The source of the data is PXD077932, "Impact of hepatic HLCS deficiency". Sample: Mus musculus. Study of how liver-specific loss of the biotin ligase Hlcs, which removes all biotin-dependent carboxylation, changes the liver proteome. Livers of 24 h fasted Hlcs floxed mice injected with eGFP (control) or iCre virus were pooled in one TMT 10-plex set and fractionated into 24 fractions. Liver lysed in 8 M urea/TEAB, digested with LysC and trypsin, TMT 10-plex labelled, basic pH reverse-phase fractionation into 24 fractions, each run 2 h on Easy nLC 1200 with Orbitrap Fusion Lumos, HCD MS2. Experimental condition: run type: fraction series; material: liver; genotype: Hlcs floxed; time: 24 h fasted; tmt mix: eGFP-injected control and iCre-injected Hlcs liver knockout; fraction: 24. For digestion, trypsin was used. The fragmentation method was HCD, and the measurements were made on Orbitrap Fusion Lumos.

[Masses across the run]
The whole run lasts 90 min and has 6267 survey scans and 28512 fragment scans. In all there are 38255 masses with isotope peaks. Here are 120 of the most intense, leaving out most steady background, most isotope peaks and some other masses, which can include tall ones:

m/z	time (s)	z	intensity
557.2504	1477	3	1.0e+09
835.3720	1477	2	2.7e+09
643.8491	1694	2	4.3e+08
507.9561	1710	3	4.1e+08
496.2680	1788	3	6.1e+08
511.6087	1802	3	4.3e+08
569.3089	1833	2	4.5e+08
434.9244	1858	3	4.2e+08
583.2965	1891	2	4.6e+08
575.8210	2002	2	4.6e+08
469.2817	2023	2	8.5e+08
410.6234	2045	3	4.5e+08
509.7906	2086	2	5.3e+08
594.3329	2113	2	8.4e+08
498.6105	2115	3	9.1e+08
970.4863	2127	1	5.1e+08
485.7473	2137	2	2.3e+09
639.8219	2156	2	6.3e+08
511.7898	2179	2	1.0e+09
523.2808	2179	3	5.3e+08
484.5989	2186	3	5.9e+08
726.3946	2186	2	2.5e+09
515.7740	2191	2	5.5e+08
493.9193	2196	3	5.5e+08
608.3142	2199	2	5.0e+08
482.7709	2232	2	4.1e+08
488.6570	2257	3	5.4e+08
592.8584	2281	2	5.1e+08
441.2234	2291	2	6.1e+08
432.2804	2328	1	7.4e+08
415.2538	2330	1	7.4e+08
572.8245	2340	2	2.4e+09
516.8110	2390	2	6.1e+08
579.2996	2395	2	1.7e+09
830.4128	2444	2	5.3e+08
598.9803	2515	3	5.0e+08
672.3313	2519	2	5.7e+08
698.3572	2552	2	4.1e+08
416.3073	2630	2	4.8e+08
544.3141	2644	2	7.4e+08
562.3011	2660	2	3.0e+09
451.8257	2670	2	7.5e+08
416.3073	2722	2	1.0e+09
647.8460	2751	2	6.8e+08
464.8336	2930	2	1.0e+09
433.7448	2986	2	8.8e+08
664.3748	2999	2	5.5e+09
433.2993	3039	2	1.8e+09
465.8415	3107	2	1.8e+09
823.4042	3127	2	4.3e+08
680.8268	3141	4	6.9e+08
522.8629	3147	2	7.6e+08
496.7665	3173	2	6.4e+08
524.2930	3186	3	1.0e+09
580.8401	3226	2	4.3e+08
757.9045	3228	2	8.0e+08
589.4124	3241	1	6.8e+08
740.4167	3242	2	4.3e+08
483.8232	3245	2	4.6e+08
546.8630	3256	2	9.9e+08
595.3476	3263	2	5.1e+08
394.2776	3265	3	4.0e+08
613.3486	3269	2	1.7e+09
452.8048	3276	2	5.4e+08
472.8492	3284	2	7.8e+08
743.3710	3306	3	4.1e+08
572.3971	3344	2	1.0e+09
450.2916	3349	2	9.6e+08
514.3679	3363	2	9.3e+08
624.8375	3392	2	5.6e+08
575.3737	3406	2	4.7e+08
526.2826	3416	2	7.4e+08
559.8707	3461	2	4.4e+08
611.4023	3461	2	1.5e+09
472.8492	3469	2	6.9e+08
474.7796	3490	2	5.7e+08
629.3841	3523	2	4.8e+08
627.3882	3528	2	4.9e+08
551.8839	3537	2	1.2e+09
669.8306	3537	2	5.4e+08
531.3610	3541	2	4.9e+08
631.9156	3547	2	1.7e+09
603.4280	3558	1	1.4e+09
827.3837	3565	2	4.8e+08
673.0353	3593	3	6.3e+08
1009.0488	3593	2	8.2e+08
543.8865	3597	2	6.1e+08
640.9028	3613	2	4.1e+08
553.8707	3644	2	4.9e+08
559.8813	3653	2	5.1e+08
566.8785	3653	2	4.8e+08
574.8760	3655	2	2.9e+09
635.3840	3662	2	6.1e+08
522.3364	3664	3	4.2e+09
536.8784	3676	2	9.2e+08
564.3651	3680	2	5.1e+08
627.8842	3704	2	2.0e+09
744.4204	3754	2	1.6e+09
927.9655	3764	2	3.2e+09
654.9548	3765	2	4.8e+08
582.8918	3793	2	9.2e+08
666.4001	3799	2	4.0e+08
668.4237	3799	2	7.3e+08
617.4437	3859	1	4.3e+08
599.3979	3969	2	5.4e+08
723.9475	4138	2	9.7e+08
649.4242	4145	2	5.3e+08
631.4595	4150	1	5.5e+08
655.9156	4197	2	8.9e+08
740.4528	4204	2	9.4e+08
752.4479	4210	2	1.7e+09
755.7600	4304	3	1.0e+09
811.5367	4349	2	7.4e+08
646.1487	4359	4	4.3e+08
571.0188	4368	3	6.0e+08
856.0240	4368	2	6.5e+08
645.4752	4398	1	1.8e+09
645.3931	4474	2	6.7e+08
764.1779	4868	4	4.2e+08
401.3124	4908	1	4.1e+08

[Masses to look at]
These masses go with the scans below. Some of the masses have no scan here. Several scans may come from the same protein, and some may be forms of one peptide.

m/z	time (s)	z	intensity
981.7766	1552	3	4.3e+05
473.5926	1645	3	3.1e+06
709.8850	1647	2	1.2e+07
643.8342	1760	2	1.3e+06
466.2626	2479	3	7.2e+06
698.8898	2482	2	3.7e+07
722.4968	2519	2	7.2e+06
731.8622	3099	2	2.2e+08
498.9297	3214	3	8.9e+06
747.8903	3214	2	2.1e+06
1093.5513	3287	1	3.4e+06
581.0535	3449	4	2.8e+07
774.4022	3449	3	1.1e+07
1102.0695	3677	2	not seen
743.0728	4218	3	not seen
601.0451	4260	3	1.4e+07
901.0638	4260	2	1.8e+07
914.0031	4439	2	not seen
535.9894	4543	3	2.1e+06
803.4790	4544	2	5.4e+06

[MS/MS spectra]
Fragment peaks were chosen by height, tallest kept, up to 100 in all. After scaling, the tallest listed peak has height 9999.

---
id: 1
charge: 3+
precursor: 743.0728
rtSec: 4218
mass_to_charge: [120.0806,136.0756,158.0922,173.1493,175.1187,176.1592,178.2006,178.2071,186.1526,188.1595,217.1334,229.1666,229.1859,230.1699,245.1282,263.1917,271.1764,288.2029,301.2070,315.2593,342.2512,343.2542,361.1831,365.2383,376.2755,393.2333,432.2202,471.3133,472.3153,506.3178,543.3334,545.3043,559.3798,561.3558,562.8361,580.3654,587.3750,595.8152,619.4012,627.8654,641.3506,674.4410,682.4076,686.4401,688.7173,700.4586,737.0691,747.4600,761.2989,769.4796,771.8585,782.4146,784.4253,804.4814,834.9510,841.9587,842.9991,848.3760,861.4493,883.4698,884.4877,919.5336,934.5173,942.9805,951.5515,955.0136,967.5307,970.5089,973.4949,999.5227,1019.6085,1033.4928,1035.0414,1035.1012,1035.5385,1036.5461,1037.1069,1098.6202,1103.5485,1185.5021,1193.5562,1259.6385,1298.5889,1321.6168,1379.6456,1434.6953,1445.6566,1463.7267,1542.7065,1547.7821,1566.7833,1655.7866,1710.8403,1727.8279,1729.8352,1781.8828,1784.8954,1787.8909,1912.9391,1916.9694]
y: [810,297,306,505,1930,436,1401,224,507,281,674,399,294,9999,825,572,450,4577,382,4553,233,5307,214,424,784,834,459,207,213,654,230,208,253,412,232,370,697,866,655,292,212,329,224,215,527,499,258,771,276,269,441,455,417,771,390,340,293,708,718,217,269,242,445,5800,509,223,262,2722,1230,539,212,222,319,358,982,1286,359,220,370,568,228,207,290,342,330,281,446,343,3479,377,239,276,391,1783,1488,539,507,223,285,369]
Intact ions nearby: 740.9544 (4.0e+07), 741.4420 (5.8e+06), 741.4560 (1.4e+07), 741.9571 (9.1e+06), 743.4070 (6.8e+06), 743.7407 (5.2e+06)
Fragment ions: 230.1699 -> tag ion; 288.2029 -> y2; 970.5089 -> b15^2+; 175.1187 -> y1; 973.4949 -> y9; 393.2333 -> b1; 120.0806 -> F immonium; 747.4600 -> b4; 804.4814 -> b5; 861.4493 -> y15^2+; 619.4012 -> b3; 506.3178 -> b2; 951.5515 -> b6; 271.1764 -> y2-NH3; 934.5173 -> b6-NH3; 365.2383 -> a1; 784.4253 -> b11^2+; 834.9510 -> b12^2+; 1463.7267 -> y13-NH3; 158.0922 -> y1-NH3; 136.0756 -> Y immonium; 627.8654 -> b8^2+; 884.4877 -> b13^2+; 737.0691 -> parent-H2O^3+; 1098.6202 -> b7; 1259.6385 -> y11-NH3
Possible peptides:
- [+229.1629]-YILQGFFRPSETVGDLR - almost certain

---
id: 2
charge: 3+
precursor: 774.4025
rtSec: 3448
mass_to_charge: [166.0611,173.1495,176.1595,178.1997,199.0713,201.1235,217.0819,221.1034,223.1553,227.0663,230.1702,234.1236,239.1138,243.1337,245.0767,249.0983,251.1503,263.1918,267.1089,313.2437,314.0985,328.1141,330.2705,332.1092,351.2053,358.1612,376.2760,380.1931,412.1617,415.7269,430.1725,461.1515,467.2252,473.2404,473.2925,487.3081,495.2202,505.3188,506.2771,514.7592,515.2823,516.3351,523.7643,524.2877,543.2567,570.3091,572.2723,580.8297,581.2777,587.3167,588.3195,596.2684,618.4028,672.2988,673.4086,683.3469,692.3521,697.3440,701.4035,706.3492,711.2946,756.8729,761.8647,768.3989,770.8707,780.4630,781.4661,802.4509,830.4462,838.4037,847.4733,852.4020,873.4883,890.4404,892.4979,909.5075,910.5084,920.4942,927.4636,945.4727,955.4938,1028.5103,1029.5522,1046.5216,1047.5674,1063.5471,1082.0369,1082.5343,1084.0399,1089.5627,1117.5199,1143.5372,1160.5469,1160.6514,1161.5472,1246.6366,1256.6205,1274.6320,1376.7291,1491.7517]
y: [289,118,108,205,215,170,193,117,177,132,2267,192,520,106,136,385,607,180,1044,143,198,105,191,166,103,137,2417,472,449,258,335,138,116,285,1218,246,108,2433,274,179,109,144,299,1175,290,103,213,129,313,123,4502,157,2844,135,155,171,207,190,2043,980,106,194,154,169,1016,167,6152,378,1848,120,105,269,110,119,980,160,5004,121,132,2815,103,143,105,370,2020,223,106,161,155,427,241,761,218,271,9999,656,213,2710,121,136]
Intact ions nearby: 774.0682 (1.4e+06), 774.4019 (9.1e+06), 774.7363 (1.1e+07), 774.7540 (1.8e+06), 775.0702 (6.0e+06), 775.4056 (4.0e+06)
Fragment ions: 1161.5472 -> b8; 781.4661 -> y4; 910.5084 -> y5; 588.3195 -> b3; 618.4028 -> y3; 945.4727 -> b6; 1274.6320 -> b9; 505.3188 -> y2; 376.2760 -> y1; 230.1702 -> tag ion; 701.4035 -> b4; 1047.5674 -> y6; 830.4462 -> b5; 473.2925 -> b2; 524.2877 -> y6^2+; 267.1089 -> internal-HE; 770.8707 -> b11^2+; 892.4979 -> y5-H2O; 706.3492 -> b10^2+; 1143.5372 -> b8-H2O; 1246.6366 -> a9; 251.1503 -> internal-IH; 239.1138 -> internal-HE-CO; 380.1931 -> internal-IHE; 412.1617 -> internal-HEY-H2O; 249.0983 -> internal-HE-H2O; 802.4509 -> a5; 1046.5216 -> b7; 430.1725 -> internal-HEY; 581.2777 -> b8^2+; 523.7643 -> b7^2+; 543.2567 -> internal-IHEY; 473.2404 -> b6^2+; 1160.6514 -> y7; 852.4020 -> b12^2+; 415.7269 -> b5^2+; 487.3081 -> y2-H2O; 199.0713 -> internal-DT-H2O; 1256.6205 -> b9-H2O; 572.2723 -> b8-H2O^2+; 314.0985 -> internal-DTD-H2O; 217.0819 -> internal-DT; 330.2705 -> a1; 697.3440 -> b10-H2O^2+; 514.7592 -> b7-H2O^2+; 223.1553 -> internal-IH-CO; 768.3989 -> parent-H2O^3+; 332.1092 -> internal-DTD; 673.4086 -> a4; 761.8647 -> b11-H2O^2+; 1028.5103 -> b7-H2O; 461.1515 -> internal-EDTD; 358.1612 -> internal-DLE; 1491.7517 -> y10; 245.0767 -> internal-ED; 227.0663 -> internal-ED-H2O; 927.4636 -> b6-H2O; 580.8297 -> y7^2+; 1376.7291 -> y9; 467.2252 -> internal-TDIH; 515.2823 -> y6-H2O^2+; 495.2202 -> internal-DIHE; 243.1337 -> internal-LE; 1029.5522 -> y6-H2O; 351.2053 -> b4^2+; 570.3091 -> b3-H2O
Possible peptides:
- K[+229.1629]DDLEDTDIHEYLEK[+229.1629] - more likely than not
- [+229.1629]-KDDLEDTDIHEYLEK[+229.1629] - less likely
The fragments leave the site open.

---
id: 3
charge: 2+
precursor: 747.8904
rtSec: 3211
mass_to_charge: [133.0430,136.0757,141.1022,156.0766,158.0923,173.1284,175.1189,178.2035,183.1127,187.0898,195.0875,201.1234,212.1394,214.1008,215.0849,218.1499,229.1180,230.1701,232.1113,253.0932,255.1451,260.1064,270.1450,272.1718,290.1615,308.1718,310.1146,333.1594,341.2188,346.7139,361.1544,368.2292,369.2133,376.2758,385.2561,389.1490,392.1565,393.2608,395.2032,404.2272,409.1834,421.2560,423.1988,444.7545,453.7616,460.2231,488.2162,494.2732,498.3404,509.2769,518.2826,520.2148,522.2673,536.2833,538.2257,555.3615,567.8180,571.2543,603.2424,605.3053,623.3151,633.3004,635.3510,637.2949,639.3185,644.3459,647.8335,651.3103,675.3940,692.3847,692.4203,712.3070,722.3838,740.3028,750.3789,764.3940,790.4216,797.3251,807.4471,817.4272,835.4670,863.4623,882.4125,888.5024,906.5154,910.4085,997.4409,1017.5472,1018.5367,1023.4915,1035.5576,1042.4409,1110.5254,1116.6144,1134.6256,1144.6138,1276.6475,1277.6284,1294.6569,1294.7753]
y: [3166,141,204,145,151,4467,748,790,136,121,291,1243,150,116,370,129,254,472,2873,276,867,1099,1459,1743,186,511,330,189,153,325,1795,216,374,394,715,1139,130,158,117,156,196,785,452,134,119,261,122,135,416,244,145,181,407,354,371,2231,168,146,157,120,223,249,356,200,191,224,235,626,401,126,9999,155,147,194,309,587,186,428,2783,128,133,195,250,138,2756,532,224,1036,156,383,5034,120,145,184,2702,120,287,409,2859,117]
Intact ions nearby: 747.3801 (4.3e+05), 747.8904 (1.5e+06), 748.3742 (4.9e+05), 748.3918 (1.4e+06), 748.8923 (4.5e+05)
Fragment ions: 692.4203 -> y6; 1035.5576 -> y9; 173.1284 -> a2; 133.0430 -> C(cam) immonium; 232.1113 -> internal-C[+57.0215]V-CO; 1294.6569 -> y11; 807.4471 -> y7; 906.5154 -> y8; 1134.6256 -> y10; 555.3615 -> y5; 361.1544 -> b3; 272.1718 -> y2; 201.1234 -> b2; 389.1490 -> internal-C[+57.0215]VE; 260.1064 -> internal-C[+57.0215]V; 1017.5472 -> y9-H2O; 255.1451 -> y2-NH3; 421.2560 -> internal-HGLL; 175.1189 -> y1; 385.2561 -> y3; 308.1718 -> internal-HGL; 423.1988 -> internal-DHGL; 498.3404 -> y4; 1277.6284 -> y11-NH3; 675.3940 -> y6-NH3; 310.1146 -> internal-DHG; 346.7139 -> y6^2+; 195.0875 -> internal-HG; 1276.6475 -> y11-H2O; 253.0932 -> internal-DH; 460.2231 -> b4; 229.1180 -> internal-VE; 509.2769 -> y9-H2O^2+; 647.8335 -> y11^2+; 997.4409 -> b9; 368.2292 -> y3-NH3; 409.1834 -> internal-VDHG; 639.3185 -> y11-NH3^2+; 333.1594 -> a3; 790.4216 -> y7-NH3; 1116.6144 -> y10-H2O; 567.8180 -> y10^2+; 404.2272 -> y7^2+; 1018.5367 -> y9-NH3; 158.0923 -> y1-NH3; 571.2543 -> b5-H2O; 518.2826 -> y9^2+; 1110.5254 -> b10; 888.5024 -> y8-H2O; 183.1127 -> b2-H2O; 444.7545 -> y8-H2O^2+; 488.2162 -> internal-C[+57.0215]VEV; 453.7616 -> y8^2+
Possible peptides:
- SIC[+57.0215]VEVDHGLLPR - almost certain

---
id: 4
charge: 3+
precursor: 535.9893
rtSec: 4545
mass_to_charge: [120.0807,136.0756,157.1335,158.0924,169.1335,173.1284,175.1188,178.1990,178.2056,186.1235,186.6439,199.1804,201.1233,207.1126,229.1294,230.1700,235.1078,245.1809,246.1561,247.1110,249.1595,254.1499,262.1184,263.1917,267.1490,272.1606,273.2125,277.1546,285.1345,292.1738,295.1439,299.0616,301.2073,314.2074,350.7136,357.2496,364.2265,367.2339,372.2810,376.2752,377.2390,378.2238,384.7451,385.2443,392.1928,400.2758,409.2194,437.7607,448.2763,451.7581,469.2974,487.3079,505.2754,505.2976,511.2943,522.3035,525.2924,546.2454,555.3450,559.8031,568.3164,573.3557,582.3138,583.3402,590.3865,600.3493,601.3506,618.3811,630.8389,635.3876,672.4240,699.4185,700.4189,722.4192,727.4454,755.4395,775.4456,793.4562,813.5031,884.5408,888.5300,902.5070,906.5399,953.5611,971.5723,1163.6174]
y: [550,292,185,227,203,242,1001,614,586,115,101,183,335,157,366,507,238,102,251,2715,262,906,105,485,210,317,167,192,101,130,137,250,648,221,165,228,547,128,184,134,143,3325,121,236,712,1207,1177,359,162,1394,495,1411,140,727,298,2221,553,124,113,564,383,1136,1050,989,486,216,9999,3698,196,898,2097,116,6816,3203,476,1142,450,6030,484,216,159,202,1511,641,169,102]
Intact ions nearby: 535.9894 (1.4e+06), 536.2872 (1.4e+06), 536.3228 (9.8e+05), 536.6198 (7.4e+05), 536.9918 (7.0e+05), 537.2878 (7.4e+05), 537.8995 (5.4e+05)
Fragment ions: 601.3506 -> b4; 700.4189 -> b5; 793.4562 -> y7; 722.4192 -> y6; 522.3035 -> y4; 672.4240 -> a5; 906.5399 -> y8; 487.3079 -> b3; 400.2758 -> b2; 409.2194 -> y3; 573.3557 -> a4; 175.1188 -> y1; 583.3402 -> b4-H2O; 254.1499 -> internal-IAS-H2O; 635.3876 -> y5; 392.1928 -> y3-NH3; 301.2073 -> b1; 953.5611 -> b8-H2O; 230.1700 -> tag ion; 469.2974 -> b3-H2O; 813.5031 -> b6; 775.4456 -> y7-H2O; 229.1294 -> y2-NH3; 201.1233 -> internal-SL; 272.1606 -> internal-IAS; 136.0756 -> Y immonium; 249.1595 -> internal-IY-CO; 246.1561 -> y2; 173.1284 -> internal-SL-CO; 235.1078 -> internal-YA; 385.2443 -> internal-IASL; 158.0924 -> y1-NH3; 314.2074 -> internal-SLI; 884.5408 -> b7; 277.1546 -> internal-IY; 372.2810 -> a2; 971.5723 -> b8; 273.2125 -> a1; 888.5300 -> y8-H2O; 207.1126 -> internal-YA-CO; 505.2754 -> y4-NH3
Possible peptides:
- [+229.1629]-AVSNVIASLIYAR - almost certain

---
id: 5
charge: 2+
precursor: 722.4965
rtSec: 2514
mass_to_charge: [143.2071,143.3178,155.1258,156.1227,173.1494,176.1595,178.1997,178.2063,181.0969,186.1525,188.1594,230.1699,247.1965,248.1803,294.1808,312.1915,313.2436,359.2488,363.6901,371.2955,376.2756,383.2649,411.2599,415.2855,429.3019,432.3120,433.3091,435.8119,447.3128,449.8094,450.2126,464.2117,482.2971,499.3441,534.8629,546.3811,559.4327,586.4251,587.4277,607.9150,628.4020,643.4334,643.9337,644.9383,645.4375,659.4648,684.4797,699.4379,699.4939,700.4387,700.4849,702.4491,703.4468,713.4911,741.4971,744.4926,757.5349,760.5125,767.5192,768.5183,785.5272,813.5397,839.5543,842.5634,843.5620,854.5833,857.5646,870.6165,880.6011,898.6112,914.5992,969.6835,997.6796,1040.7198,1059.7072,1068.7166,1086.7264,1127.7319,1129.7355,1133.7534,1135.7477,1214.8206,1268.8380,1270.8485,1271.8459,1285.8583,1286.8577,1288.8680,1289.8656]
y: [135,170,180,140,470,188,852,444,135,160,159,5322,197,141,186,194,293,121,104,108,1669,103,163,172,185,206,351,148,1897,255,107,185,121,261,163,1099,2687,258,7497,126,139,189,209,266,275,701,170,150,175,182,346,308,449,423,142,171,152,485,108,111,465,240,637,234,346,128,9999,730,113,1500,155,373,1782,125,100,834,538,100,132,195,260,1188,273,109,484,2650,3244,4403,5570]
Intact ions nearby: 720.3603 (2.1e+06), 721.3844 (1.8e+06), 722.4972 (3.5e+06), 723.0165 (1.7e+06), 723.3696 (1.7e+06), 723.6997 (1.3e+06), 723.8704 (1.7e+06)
Fragment ions: 857.5646 -> y6; 587.4277 -> b1; 230.1699 -> tag ion; 559.4327 -> a1; 447.3128 -> y2; 997.6796 -> b5; 376.2756 -> y1; 898.6112 -> b4; 546.3811 -> y3; 1068.7166 -> b6; 870.6165 -> a4; 659.4648 -> y4; 839.5543 -> y6-H2O; 760.5125 -> y5; 785.5272 -> b3; 713.4911 -> parent-H2O^2+; 969.6835 -> a5; 499.3441 -> b5^2+; 449.8094 -> b4^2+; 312.1915 -> internal-PTL; 294.1808 -> internal-PTL-H2O; 429.3019 -> y2-H2O; 684.4797 -> b2; 411.2599 -> internal-PTLV; 534.8629 -> b6^2+; 757.5349 -> a3; 1040.7198 -> a6; 482.2971 -> internal-PTLVA; 359.2488 -> y1-NH3; 880.6011 -> b4-H2O; 767.5192 -> b3-H2O
Possible peptides:
- [+229.1629]-K[+229.1629]PTLVAK[+229.1629] - almost certain

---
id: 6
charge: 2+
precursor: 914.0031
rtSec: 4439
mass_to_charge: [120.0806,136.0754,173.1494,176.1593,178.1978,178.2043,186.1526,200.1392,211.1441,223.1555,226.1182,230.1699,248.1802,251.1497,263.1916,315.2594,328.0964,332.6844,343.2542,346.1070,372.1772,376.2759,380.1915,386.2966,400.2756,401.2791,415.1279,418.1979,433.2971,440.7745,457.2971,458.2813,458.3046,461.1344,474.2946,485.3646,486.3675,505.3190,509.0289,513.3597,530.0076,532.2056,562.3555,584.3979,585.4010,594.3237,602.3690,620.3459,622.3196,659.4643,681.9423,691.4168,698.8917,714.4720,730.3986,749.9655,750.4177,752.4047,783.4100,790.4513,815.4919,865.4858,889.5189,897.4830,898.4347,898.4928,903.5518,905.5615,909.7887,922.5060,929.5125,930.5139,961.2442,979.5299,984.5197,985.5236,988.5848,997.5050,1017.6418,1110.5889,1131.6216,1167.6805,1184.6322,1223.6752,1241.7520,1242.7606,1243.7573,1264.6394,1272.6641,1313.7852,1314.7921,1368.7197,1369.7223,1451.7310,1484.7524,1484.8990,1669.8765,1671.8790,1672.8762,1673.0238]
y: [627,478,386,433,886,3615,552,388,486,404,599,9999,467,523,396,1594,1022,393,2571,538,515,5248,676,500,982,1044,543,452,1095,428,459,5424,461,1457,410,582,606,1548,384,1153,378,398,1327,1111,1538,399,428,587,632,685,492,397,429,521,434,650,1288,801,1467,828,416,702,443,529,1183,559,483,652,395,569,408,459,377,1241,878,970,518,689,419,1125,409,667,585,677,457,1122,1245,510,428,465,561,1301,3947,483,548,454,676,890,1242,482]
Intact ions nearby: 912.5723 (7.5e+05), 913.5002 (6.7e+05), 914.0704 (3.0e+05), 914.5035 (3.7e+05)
Fragment ions: 230.1699 -> tag ion; 458.2813 -> b2; 376.2759 -> y1; 1369.7223 -> y10 iso1; 343.2542 -> b1; 315.2594 -> a1; 562.3555 -> y2; 1368.7197 -> y10; 750.4177 -> y4; 985.5236 -> y6 iso1; 984.5197 -> y6; 120.0806 -> F immonium; 1184.6322 -> y8; 898.4928 -> y5 iso1; 897.4830 -> y5; 1264.6394 -> b10; 930.5139 -> b7 iso1; 929.5125 -> b7
Possible peptides:
- [+229.1629]-IDPSSLSFGMWK[+229.1629] isolated at M+1 - almost certain

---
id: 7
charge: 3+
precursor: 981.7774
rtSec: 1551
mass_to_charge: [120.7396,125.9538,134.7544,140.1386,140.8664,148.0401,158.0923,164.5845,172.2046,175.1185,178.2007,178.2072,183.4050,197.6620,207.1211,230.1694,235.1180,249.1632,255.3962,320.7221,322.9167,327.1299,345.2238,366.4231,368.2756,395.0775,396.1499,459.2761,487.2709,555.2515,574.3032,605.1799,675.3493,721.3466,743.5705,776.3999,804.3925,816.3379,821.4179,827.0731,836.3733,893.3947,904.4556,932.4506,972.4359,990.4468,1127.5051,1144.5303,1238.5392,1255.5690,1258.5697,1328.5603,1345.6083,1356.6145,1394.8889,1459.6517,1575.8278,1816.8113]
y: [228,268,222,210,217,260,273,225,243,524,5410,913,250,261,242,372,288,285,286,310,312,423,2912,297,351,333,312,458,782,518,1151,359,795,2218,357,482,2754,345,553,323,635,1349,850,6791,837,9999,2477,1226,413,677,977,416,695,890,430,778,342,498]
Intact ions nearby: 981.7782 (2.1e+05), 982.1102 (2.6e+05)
Fragment ions: 990.4468 -> y10; 932.4506 -> b7; 345.2238 -> y3; 804.3925 -> b6; 1127.5051 -> y11; 721.3466 -> y7; 893.3947 -> y9; 1144.5303 -> b9; 574.3032 -> b4; 1258.5697 -> b10; 1356.6145 -> y13; 904.4556 -> a7; 972.4359 -> y10-H2O; 675.3493 -> b5; 487.2709 -> b3; 1459.6517 -> b12; 1345.6083 -> b11; 1255.5690 -> y12; 836.3733 -> y8; 175.1185 -> y1; 555.2515 -> y11-H2O^2+; 1816.8113 -> b15; 776.3999 -> a6; 459.2761 -> a3; 327.1299 -> internal-PDN; 1328.5603 -> b24^2+; 1238.5392 -> y12-NH3; 230.1694 -> tag ion; 235.1180 -> internal-HP; 158.0923 -> y1-NH3
Possible peptides:
- [+229.1629]-GAESTEQPDNSNQTQHPGDSSSDGLR - almost certain

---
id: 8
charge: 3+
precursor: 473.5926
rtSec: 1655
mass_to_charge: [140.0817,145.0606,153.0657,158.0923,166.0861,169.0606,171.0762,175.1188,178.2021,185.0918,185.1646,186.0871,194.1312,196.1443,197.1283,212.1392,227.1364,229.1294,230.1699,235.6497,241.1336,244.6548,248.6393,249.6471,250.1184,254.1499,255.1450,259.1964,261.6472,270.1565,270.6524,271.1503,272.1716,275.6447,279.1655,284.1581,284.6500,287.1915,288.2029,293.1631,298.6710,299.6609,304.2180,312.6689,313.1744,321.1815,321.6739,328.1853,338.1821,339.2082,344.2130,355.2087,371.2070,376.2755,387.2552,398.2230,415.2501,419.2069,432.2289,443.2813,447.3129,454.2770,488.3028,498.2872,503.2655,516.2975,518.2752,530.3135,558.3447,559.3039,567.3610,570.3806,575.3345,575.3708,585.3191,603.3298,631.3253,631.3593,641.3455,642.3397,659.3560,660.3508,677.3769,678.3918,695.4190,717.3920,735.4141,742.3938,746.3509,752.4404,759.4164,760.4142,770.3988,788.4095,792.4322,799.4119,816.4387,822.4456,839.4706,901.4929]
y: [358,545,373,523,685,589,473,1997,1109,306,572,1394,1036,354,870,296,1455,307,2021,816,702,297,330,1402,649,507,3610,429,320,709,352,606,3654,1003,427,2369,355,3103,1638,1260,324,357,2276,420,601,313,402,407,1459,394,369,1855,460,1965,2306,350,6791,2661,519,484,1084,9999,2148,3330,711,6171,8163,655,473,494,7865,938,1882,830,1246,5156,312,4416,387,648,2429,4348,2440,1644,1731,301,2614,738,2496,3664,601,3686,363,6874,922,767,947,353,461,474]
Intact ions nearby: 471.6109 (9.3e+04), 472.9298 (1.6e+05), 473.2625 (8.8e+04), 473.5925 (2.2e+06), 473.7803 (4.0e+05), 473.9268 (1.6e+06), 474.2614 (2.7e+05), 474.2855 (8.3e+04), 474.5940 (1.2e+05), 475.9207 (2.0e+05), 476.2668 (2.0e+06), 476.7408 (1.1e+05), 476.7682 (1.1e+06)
Fragment ions: 454.2770 -> y4-CH4SO; 518.2752 -> y4; 567.3610 -> y5-CH4SO; 788.4095 -> b6; 415.2501 -> b2; 516.2975 -> b3; 603.3298 -> b4; 631.3593 -> y5; 660.3508 -> b5; 760.4142 -> a6; 752.4404 -> y7-CH4SO; 272.1716 -> y2; 255.1450 -> y2-NH3; 498.2872 -> b3-H2O; 287.1915 -> b1; 419.2069 -> y3; 387.2552 -> a2; 488.3028 -> a3; 230.1699 -> tag ion; 175.1188 -> y1; 575.3345 -> a4; 355.2087 -> y3-CH4SO; 695.4190 -> y6-CH4SO; 186.0871 -> internal-GQ; 585.3191 -> b4-H2O; 816.4387 -> y7; 799.4119 -> y7-NH3; 742.3938 -> y6-NH3; 642.3397 -> b5-H2O; 759.4164 -> y6; 145.0606 -> internal-SG; 158.0923 -> y1-NH3; 901.4929 -> b7; 839.4706 -> y8-CH4SO; 259.1964 -> a1; 770.3988 -> b6-H2O; 398.2230 -> b2-NH3
Possible peptides:
- [+229.1629]-GQTSGQIVM[+15.9949]PR - almost certain

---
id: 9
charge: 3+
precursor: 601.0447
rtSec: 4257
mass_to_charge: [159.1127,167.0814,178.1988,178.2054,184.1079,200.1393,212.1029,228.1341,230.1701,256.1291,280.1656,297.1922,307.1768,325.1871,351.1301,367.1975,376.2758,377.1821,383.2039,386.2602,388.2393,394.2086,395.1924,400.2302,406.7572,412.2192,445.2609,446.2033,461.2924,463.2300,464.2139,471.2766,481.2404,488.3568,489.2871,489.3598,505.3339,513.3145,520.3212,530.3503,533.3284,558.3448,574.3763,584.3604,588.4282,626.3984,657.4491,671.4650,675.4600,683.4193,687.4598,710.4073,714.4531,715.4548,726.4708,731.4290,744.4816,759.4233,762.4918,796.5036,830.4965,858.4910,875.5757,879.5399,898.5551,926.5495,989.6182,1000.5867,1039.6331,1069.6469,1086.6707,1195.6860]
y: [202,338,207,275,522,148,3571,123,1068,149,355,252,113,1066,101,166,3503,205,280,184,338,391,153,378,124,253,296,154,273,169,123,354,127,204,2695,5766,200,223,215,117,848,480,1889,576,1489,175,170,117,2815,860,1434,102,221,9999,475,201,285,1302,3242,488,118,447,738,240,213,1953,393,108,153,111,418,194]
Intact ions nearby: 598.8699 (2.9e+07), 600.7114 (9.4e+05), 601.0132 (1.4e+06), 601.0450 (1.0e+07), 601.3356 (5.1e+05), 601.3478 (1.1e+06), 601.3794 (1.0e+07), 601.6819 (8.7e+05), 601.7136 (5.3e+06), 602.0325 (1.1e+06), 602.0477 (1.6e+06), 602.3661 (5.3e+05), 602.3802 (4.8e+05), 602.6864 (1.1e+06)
Fragment ions: 715.4548 -> b5; 489.3598 -> y2; 212.1029 -> internal-PN; 376.2758 -> y1; 762.4918 -> y5; 675.4600 -> y4; 489.2871 -> b3; 926.5495 -> b7; 588.4282 -> y3; 687.4598 -> a5; 230.1701 -> tag ion; 325.1871 -> internal-IPN; 875.5757 -> y6; 584.3604 -> b4-H2O; 184.1079 -> internal-PN-CO; 1086.6707 -> y8; 989.6182 -> y7; 471.2766 -> b3-H2O; 388.2393 -> b2; 744.4816 -> y5-H2O; 461.2924 -> a3; 412.2192 -> internal-PNLS; 898.5551 -> a7; 1195.6860 -> b10-H2O; 657.4491 -> y4-H2O; 1039.6331 -> b8; 200.1393 -> internal-NL-CO; 228.1341 -> internal-NL; 1069.6469 -> y8-NH3
Possible peptides:
- [+229.1629]-GTTLIPNLSSVLK[+229.1629] - almost certain

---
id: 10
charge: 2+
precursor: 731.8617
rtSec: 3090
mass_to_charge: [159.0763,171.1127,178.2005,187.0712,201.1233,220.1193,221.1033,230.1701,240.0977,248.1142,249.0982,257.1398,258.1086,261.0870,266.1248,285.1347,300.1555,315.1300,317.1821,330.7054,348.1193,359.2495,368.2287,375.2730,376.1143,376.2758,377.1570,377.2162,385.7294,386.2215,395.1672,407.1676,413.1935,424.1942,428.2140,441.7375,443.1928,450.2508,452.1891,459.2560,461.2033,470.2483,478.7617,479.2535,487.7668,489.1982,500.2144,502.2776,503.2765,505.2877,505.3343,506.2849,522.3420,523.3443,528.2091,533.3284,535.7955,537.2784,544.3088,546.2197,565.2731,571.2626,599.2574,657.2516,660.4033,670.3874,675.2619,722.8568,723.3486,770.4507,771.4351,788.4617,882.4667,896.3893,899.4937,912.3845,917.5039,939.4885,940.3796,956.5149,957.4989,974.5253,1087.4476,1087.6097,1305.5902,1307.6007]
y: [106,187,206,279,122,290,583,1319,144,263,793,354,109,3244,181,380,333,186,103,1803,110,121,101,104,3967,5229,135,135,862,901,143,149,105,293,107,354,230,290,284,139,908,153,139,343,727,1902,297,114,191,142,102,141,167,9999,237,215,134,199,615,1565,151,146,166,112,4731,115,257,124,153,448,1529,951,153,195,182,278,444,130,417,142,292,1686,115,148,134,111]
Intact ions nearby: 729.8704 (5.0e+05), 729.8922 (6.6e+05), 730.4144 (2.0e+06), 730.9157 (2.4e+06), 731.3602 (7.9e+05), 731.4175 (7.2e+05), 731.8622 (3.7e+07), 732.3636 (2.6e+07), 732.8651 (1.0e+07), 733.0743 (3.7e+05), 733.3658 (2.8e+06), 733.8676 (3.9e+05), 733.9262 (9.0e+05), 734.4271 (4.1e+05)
Fragment ions: -
Possible peptides: no peptide assigned

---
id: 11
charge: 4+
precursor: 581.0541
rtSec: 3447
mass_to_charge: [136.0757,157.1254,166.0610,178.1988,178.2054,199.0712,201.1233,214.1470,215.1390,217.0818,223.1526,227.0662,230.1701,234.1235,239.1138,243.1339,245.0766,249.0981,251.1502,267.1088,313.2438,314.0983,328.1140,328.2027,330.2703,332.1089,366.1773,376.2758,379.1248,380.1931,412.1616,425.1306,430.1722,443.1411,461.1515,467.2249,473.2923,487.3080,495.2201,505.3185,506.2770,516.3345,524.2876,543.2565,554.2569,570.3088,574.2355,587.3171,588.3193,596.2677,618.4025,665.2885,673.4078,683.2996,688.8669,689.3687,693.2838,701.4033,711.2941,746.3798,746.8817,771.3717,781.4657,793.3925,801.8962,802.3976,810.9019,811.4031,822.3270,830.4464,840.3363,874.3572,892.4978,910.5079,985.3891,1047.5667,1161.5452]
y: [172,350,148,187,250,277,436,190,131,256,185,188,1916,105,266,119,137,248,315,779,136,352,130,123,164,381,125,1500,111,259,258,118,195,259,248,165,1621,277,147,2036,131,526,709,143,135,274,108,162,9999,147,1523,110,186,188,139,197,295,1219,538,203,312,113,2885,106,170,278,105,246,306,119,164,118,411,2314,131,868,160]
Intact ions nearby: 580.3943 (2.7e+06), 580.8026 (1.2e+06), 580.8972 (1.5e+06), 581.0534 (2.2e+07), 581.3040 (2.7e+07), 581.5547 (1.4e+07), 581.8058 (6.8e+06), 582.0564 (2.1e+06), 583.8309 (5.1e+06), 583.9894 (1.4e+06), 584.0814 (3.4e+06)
Fragment ions: 588.3193 -> b3; 781.4657 -> y4; 910.5079 -> y5; 505.3185 -> y2; 230.1701 -> tag ion; 473.2923 -> b2; 618.4025 -> y3; 376.2758 -> y1; 701.4033 -> b4; 1047.5667 -> y6; 267.1088 -> internal-HE; 524.2876 -> y6^2+; 892.4978 -> y5-H2O; 332.1089 -> internal-DTD; 314.0983 -> internal-DTD-H2O; 251.1502 -> internal-IH; 746.8817 -> y10^2+ iso1; 802.3976 -> y11-H2O^2+ iso1; 199.0712 -> internal-DT-H2O; 487.3080 -> y2-H2O; 570.3088 -> b3-H2O; 239.1138 -> internal-HE-CO; 380.1931 -> internal-IHE; 412.1616 -> internal-HEY-H2O; 217.0818 -> internal-DT; 461.1515 -> internal-EDTD; 249.0981 -> internal-HE-H2O; 746.3798 -> y10^2+; 689.3687 -> y9^2+ iso1; 430.1722 -> internal-HEY; 227.0662 -> internal-ED-H2O; 673.4078 -> a4; 136.0757 -> Y immonium; 801.8962 -> y11-H2O^2+; 467.2249 -> internal-TDIH; 330.2703 -> a1; 1161.5452 -> b8; 495.2201 -> internal-DIHE; 543.2565 -> internal-IHEY; 688.8669 -> y9^2+; 245.0766 -> internal-ED; 215.1390 -> internal-LE-CO; 366.1773 -> internal-DIH; 243.1339 -> internal-LE; 830.4464 -> b5; 810.9019 -> y11^2+
Possible peptides:
- K[+229.1629]DDLEDTDIHEYLEK[+229.1629] - almost certain

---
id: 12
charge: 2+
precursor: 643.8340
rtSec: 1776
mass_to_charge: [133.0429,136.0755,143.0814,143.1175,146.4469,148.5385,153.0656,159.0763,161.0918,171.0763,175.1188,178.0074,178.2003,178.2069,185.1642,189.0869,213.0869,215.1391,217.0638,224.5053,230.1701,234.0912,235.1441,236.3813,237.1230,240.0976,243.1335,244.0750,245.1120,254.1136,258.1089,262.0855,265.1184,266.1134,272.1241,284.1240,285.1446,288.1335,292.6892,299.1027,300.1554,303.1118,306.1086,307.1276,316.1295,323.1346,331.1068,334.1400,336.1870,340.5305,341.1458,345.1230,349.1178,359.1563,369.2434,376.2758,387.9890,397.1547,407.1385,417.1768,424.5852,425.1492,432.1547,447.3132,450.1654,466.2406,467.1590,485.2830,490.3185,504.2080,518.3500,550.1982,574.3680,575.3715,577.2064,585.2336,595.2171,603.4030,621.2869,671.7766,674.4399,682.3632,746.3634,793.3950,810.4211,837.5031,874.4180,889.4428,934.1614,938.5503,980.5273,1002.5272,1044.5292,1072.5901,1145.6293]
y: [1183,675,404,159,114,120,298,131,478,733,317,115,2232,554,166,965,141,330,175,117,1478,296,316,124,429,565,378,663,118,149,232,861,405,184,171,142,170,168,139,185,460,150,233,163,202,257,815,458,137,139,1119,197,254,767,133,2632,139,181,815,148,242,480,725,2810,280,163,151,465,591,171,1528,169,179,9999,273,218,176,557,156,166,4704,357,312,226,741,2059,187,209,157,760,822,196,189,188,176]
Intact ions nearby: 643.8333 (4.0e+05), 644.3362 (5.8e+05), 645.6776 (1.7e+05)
Fragment ions: 575.3715 -> y4; 674.4399 -> y5; 447.3132 -> y2; 376.2758 -> y1; 837.5031 -> y6; 518.3500 -> y3; 230.1701 -> tag ion; 133.0429 -> C(cam) immonium; 189.0869 -> b2; 262.0855 -> internal-TC[+57.0215]; 331.1068 -> b3-H2O; 407.1385 -> internal-C[+57.0215]TY-H2O; 938.5503 -> y7; 171.0763 -> b2-H2O; 432.1547 -> b4-H2O; 136.0755 -> Y immonium; 244.0750 -> internal-TC[+57.0215]-H2O; 425.1492 -> internal-C[+57.0215]TY; 161.0918 -> a2; 237.1230 -> internal-TY-CO; 265.1184 -> internal-TY; 143.0814 -> internal-AA; 234.0912 -> internal-TC[+57.0215]-CO; 450.1654 -> b4; 349.1178 -> b3; 595.2171 -> b5-H2O
Possible peptides:
- STC[+57.0215]TYVGAAK[+229.1629] - almost certain

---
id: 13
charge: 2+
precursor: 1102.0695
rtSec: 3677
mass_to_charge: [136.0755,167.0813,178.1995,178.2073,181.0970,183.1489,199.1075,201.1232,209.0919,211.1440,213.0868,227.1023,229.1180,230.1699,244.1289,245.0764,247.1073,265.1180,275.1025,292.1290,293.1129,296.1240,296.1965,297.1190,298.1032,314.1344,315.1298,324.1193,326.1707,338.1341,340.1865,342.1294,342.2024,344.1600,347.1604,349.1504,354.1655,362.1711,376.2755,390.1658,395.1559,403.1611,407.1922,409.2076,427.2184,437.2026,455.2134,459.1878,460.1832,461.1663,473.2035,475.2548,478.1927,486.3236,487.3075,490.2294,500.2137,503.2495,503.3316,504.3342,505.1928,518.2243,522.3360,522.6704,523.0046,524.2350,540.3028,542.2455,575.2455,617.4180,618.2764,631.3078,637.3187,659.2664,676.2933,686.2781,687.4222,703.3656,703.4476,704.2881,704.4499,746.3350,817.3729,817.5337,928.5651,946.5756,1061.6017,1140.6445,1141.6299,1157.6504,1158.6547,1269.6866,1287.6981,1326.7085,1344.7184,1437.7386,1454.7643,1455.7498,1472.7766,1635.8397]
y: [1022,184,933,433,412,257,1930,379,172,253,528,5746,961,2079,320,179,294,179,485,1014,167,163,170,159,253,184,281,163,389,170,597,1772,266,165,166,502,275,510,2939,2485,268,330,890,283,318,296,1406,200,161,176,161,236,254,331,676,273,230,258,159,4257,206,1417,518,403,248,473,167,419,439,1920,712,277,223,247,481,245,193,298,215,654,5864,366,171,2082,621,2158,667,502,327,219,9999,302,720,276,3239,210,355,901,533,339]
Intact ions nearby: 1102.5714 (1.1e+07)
Fragment ions: 1158.6547 -> y8; 704.4499 -> y4; 227.1023 -> internal-PE; 504.3342 -> y2; 1344.7184 -> y10; 376.2755 -> y1; 390.1658 -> internal-PEY; 946.5756 -> y6; 817.5337 -> y5; 230.1699 -> tag ion; 199.1075 -> internal-PE-CO; 617.4180 -> y3; 342.1294 -> internal-EPD; 518.2243 -> internal-PEYQ; 455.2134 -> internal-DLPE; 136.0755 -> Y immonium; 292.1290 -> internal-YQ; 229.1180 -> b2; 1455.7498 -> y11-NH3; 1287.6981 -> y9; 487.3075 -> y2-NH3; 1061.6017 -> y7; 704.2881 -> internal-PEYQGE; 928.5651 -> y6-H2O; 340.1865 -> internal-LPE; 1472.7766 -> y11; 213.0868 -> internal-PD; 1140.6445 -> y8-H2O; 349.1504 -> internal-YQG; 275.1025 -> internal-EY-H2O; 575.2455 -> internal-PEYQG; 542.2455 -> internal-PDEIS; 326.1707 -> internal-DLP; 201.1232 -> a2; 1454.7643 -> y11-H2O; 1635.8397 -> y12; 486.3236 -> y2-H2O; 1141.6299 -> y8-NH3; 1269.6866 -> y9-H2O; 315.1298 -> internal-QGE; 1326.7085 -> y10-H2O; 342.2024 -> b3; 503.2495 -> internal-LPEY; 183.1489 -> internal-LP-CO; 478.1927 -> internal-EYQG; 211.1440 -> internal-LP; 687.4222 -> y4-NH3; 245.0764 -> internal-DE; 265.1180 -> internal-EY-CO; 209.0919 -> internal-PE-H2O; 293.1129 -> internal-EY; 324.1193 -> internal-EPD-H2O; 297.1190 -> internal-QGE-H2O
Possible peptides:
- IDLPEYQGEPDEISIQK[+229.1629] - almost certain

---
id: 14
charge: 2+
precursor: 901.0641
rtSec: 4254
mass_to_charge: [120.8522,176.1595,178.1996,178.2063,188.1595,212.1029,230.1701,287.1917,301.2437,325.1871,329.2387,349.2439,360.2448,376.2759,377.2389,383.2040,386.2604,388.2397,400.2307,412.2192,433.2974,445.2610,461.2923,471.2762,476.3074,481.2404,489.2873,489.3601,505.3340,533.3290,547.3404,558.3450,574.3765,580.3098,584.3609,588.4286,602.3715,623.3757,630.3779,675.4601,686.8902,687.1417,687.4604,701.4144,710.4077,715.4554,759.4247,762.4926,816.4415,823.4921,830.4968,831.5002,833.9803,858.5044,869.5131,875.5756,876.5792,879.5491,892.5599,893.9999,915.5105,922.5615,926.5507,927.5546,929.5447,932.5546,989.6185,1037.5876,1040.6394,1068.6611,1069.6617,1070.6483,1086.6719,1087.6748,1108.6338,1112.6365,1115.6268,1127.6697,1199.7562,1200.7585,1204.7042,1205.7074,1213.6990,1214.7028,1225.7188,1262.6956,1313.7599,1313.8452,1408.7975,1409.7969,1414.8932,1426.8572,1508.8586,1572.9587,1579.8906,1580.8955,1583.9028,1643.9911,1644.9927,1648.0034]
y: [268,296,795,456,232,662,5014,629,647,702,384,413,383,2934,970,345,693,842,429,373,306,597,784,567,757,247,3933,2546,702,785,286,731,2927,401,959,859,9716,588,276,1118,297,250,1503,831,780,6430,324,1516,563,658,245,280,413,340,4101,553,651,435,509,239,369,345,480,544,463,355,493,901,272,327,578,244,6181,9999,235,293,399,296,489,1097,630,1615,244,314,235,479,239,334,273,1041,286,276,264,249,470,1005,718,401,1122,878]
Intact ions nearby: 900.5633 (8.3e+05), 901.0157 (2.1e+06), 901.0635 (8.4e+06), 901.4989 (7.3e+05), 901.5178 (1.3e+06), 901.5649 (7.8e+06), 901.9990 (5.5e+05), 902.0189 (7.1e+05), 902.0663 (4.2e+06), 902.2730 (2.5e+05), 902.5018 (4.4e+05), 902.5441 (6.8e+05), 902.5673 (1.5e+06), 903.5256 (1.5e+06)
Same neutral mass as scan 9, in a different charge state and at about the same time. Recurring here: scan 9's y1, y2, y3, y4, y5, y6, y7 and y8.
Fragment ions: 602.3715 -> b4; 715.4554 -> b5; 1086.6719 -> y8; 230.1701 -> tag ion; 489.2873 -> b3; 376.2759 -> y1; 574.3765 -> a4; 489.3601 -> y2; 762.4926 -> y5; 687.4604 -> a5; 675.4601 -> y4; 584.3609 -> b4-H2O; 588.4286 -> y3; 388.2397 -> b2; 461.2923 -> a3; 325.1871 -> internal-IPN; 212.1029 -> internal-PN; 287.1917 -> b1; 471.2762 -> b3-H2O; 875.5756 -> y6; 927.5546 -> b7 iso1; 989.6185 -> y7; 1199.7562 -> y9; 926.5507 -> b7; 360.2448 -> a2; 412.2192 -> internal-PNLS; 1068.6611 -> y8-H2O; 1214.7028 -> b10 iso1; 1213.6990 -> b10
Possible peptides:
- [+229.1629]-GTTLIPNLSSVLK[+229.1629] - almost certain

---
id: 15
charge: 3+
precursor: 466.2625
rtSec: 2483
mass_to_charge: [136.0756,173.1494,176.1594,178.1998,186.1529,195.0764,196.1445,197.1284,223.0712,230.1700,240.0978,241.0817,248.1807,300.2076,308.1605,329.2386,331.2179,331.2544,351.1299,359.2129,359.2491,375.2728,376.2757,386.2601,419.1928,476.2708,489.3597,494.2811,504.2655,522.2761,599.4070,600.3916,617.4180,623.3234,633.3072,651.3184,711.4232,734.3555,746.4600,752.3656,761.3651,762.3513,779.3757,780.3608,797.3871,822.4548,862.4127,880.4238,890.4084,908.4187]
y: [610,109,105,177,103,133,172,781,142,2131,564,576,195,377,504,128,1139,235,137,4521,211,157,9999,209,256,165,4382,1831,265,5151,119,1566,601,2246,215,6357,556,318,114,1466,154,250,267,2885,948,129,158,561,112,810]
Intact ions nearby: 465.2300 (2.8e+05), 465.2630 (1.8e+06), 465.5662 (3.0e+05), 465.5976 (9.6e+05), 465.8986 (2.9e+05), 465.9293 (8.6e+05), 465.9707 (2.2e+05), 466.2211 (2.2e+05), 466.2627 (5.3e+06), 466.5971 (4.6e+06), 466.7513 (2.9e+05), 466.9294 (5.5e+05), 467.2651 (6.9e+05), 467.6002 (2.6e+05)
Fragment ions: 376.2757 -> y1; 651.3184 -> b3; 522.2761 -> b2; 359.2129 -> b1; 489.3597 -> y2; 780.3608 -> b4; 623.3234 -> a3; 230.1700 -> tag ion; 494.2811 -> a2; 600.3916 -> y3-NH3; 752.3656 -> a4; 331.2179 -> a1; 908.4187 -> b5; 136.0756 -> Y immonium; 617.4180 -> y3; 880.4238 -> a5; 504.2655 -> b2-H2O; 762.3513 -> b4-H2O; 633.3072 -> b3-H2O; 359.2491 -> y1-NH3; 599.4070 -> y3-H2O; 746.4600 -> y4; 890.4084 -> b5-H2O
Possible peptides:
- [+229.1629]-EYEEQIK[+229.1629] - highly likely

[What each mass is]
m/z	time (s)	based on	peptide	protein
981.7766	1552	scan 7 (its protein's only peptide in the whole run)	[+229.1629]-GAESTEQPDNSNQTQHPGDSSSDGLR	Herpud1 (rests on one peptide)
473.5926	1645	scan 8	[+229.1629]-GQTSGQIVM[+15.9949]PR	Itpa
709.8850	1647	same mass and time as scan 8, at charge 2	[+229.1629]-GQTSGQIVM[+15.9949]PR	Itpa
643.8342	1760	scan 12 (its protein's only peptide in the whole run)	STC[+57.0215]TYVGAAK[+229.1629]	Gmpr2 (or a close relative) (rests on one peptide)
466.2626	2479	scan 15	[+229.1629]-EYEEQIK[+229.1629]	Gimap4 (or a close relative)
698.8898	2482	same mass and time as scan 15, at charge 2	[+229.1629]-EYEEQIK[+229.1629]	Gimap4 (or a close relative)
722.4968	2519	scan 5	[+229.1629]-K[+229.1629]PTLVAK[+229.1629]	Eef1d
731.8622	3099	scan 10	unlabelled	-
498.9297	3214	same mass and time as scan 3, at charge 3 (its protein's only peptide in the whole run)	SIC[+57.0215]VEVDHGLLPR	Thrsp (rests on one peptide)
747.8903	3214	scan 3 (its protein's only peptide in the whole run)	SIC[+57.0215]VEVDHGLLPR	Thrsp (rests on one peptide)
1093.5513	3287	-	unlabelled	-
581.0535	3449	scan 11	K[+229.1629]DDLEDTDIHEYLEK[+229.1629]	Gimap4
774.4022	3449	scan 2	K[+229.1629]DDLEDTDIHEYLEK[+229.1629] (site uncertain)	Gimap4
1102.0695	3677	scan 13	IDLPEYQGEPDEISIQK[+229.1629]	Itpa
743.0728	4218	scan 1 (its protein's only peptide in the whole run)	[+229.1629]-YILQGFFRPSETVGDLR	Aspscr1 (rests on one peptide)
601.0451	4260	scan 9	[+229.1629]-GTTLIPNLSSVLK[+229.1629]	Cyp2d26
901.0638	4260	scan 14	[+229.1629]-GTTLIPNLSSVLK[+229.1629]	Cyp2d26
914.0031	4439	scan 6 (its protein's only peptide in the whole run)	[+229.1629]-IDPSSLSFGMWK[+229.1629] isolated at M+1	Scarb1 (rests on one peptide)
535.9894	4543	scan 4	[+229.1629]-AVSNVIASLIYAR	Cyp2d26
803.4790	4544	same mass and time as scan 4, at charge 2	[+229.1629]-AVSNVIASLIYAR	Cyp2d26

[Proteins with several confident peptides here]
- Scans 2, 11 and 15: 2 peptides of GTPase IMAP family member 4 (Gimap4, Q99JY3). These scans cover residues 156-170 and 258-264 of its 328 residues. 1 of the peptides could also come from a close relative.
- Scans 4, 9 and 14: 2 peptides of Cytochrome P450 2D26 (Cyp2d26, Q8CIM7). These scans cover residues 184-196 and 395-407 of its 500 residues.
- Scans 8 and 13: 2 peptides of Inosine triphosphate pyrophosphatase (Itpa, Q9D892). These scans cover residues 40-56 and 134-144 of its 198 residues.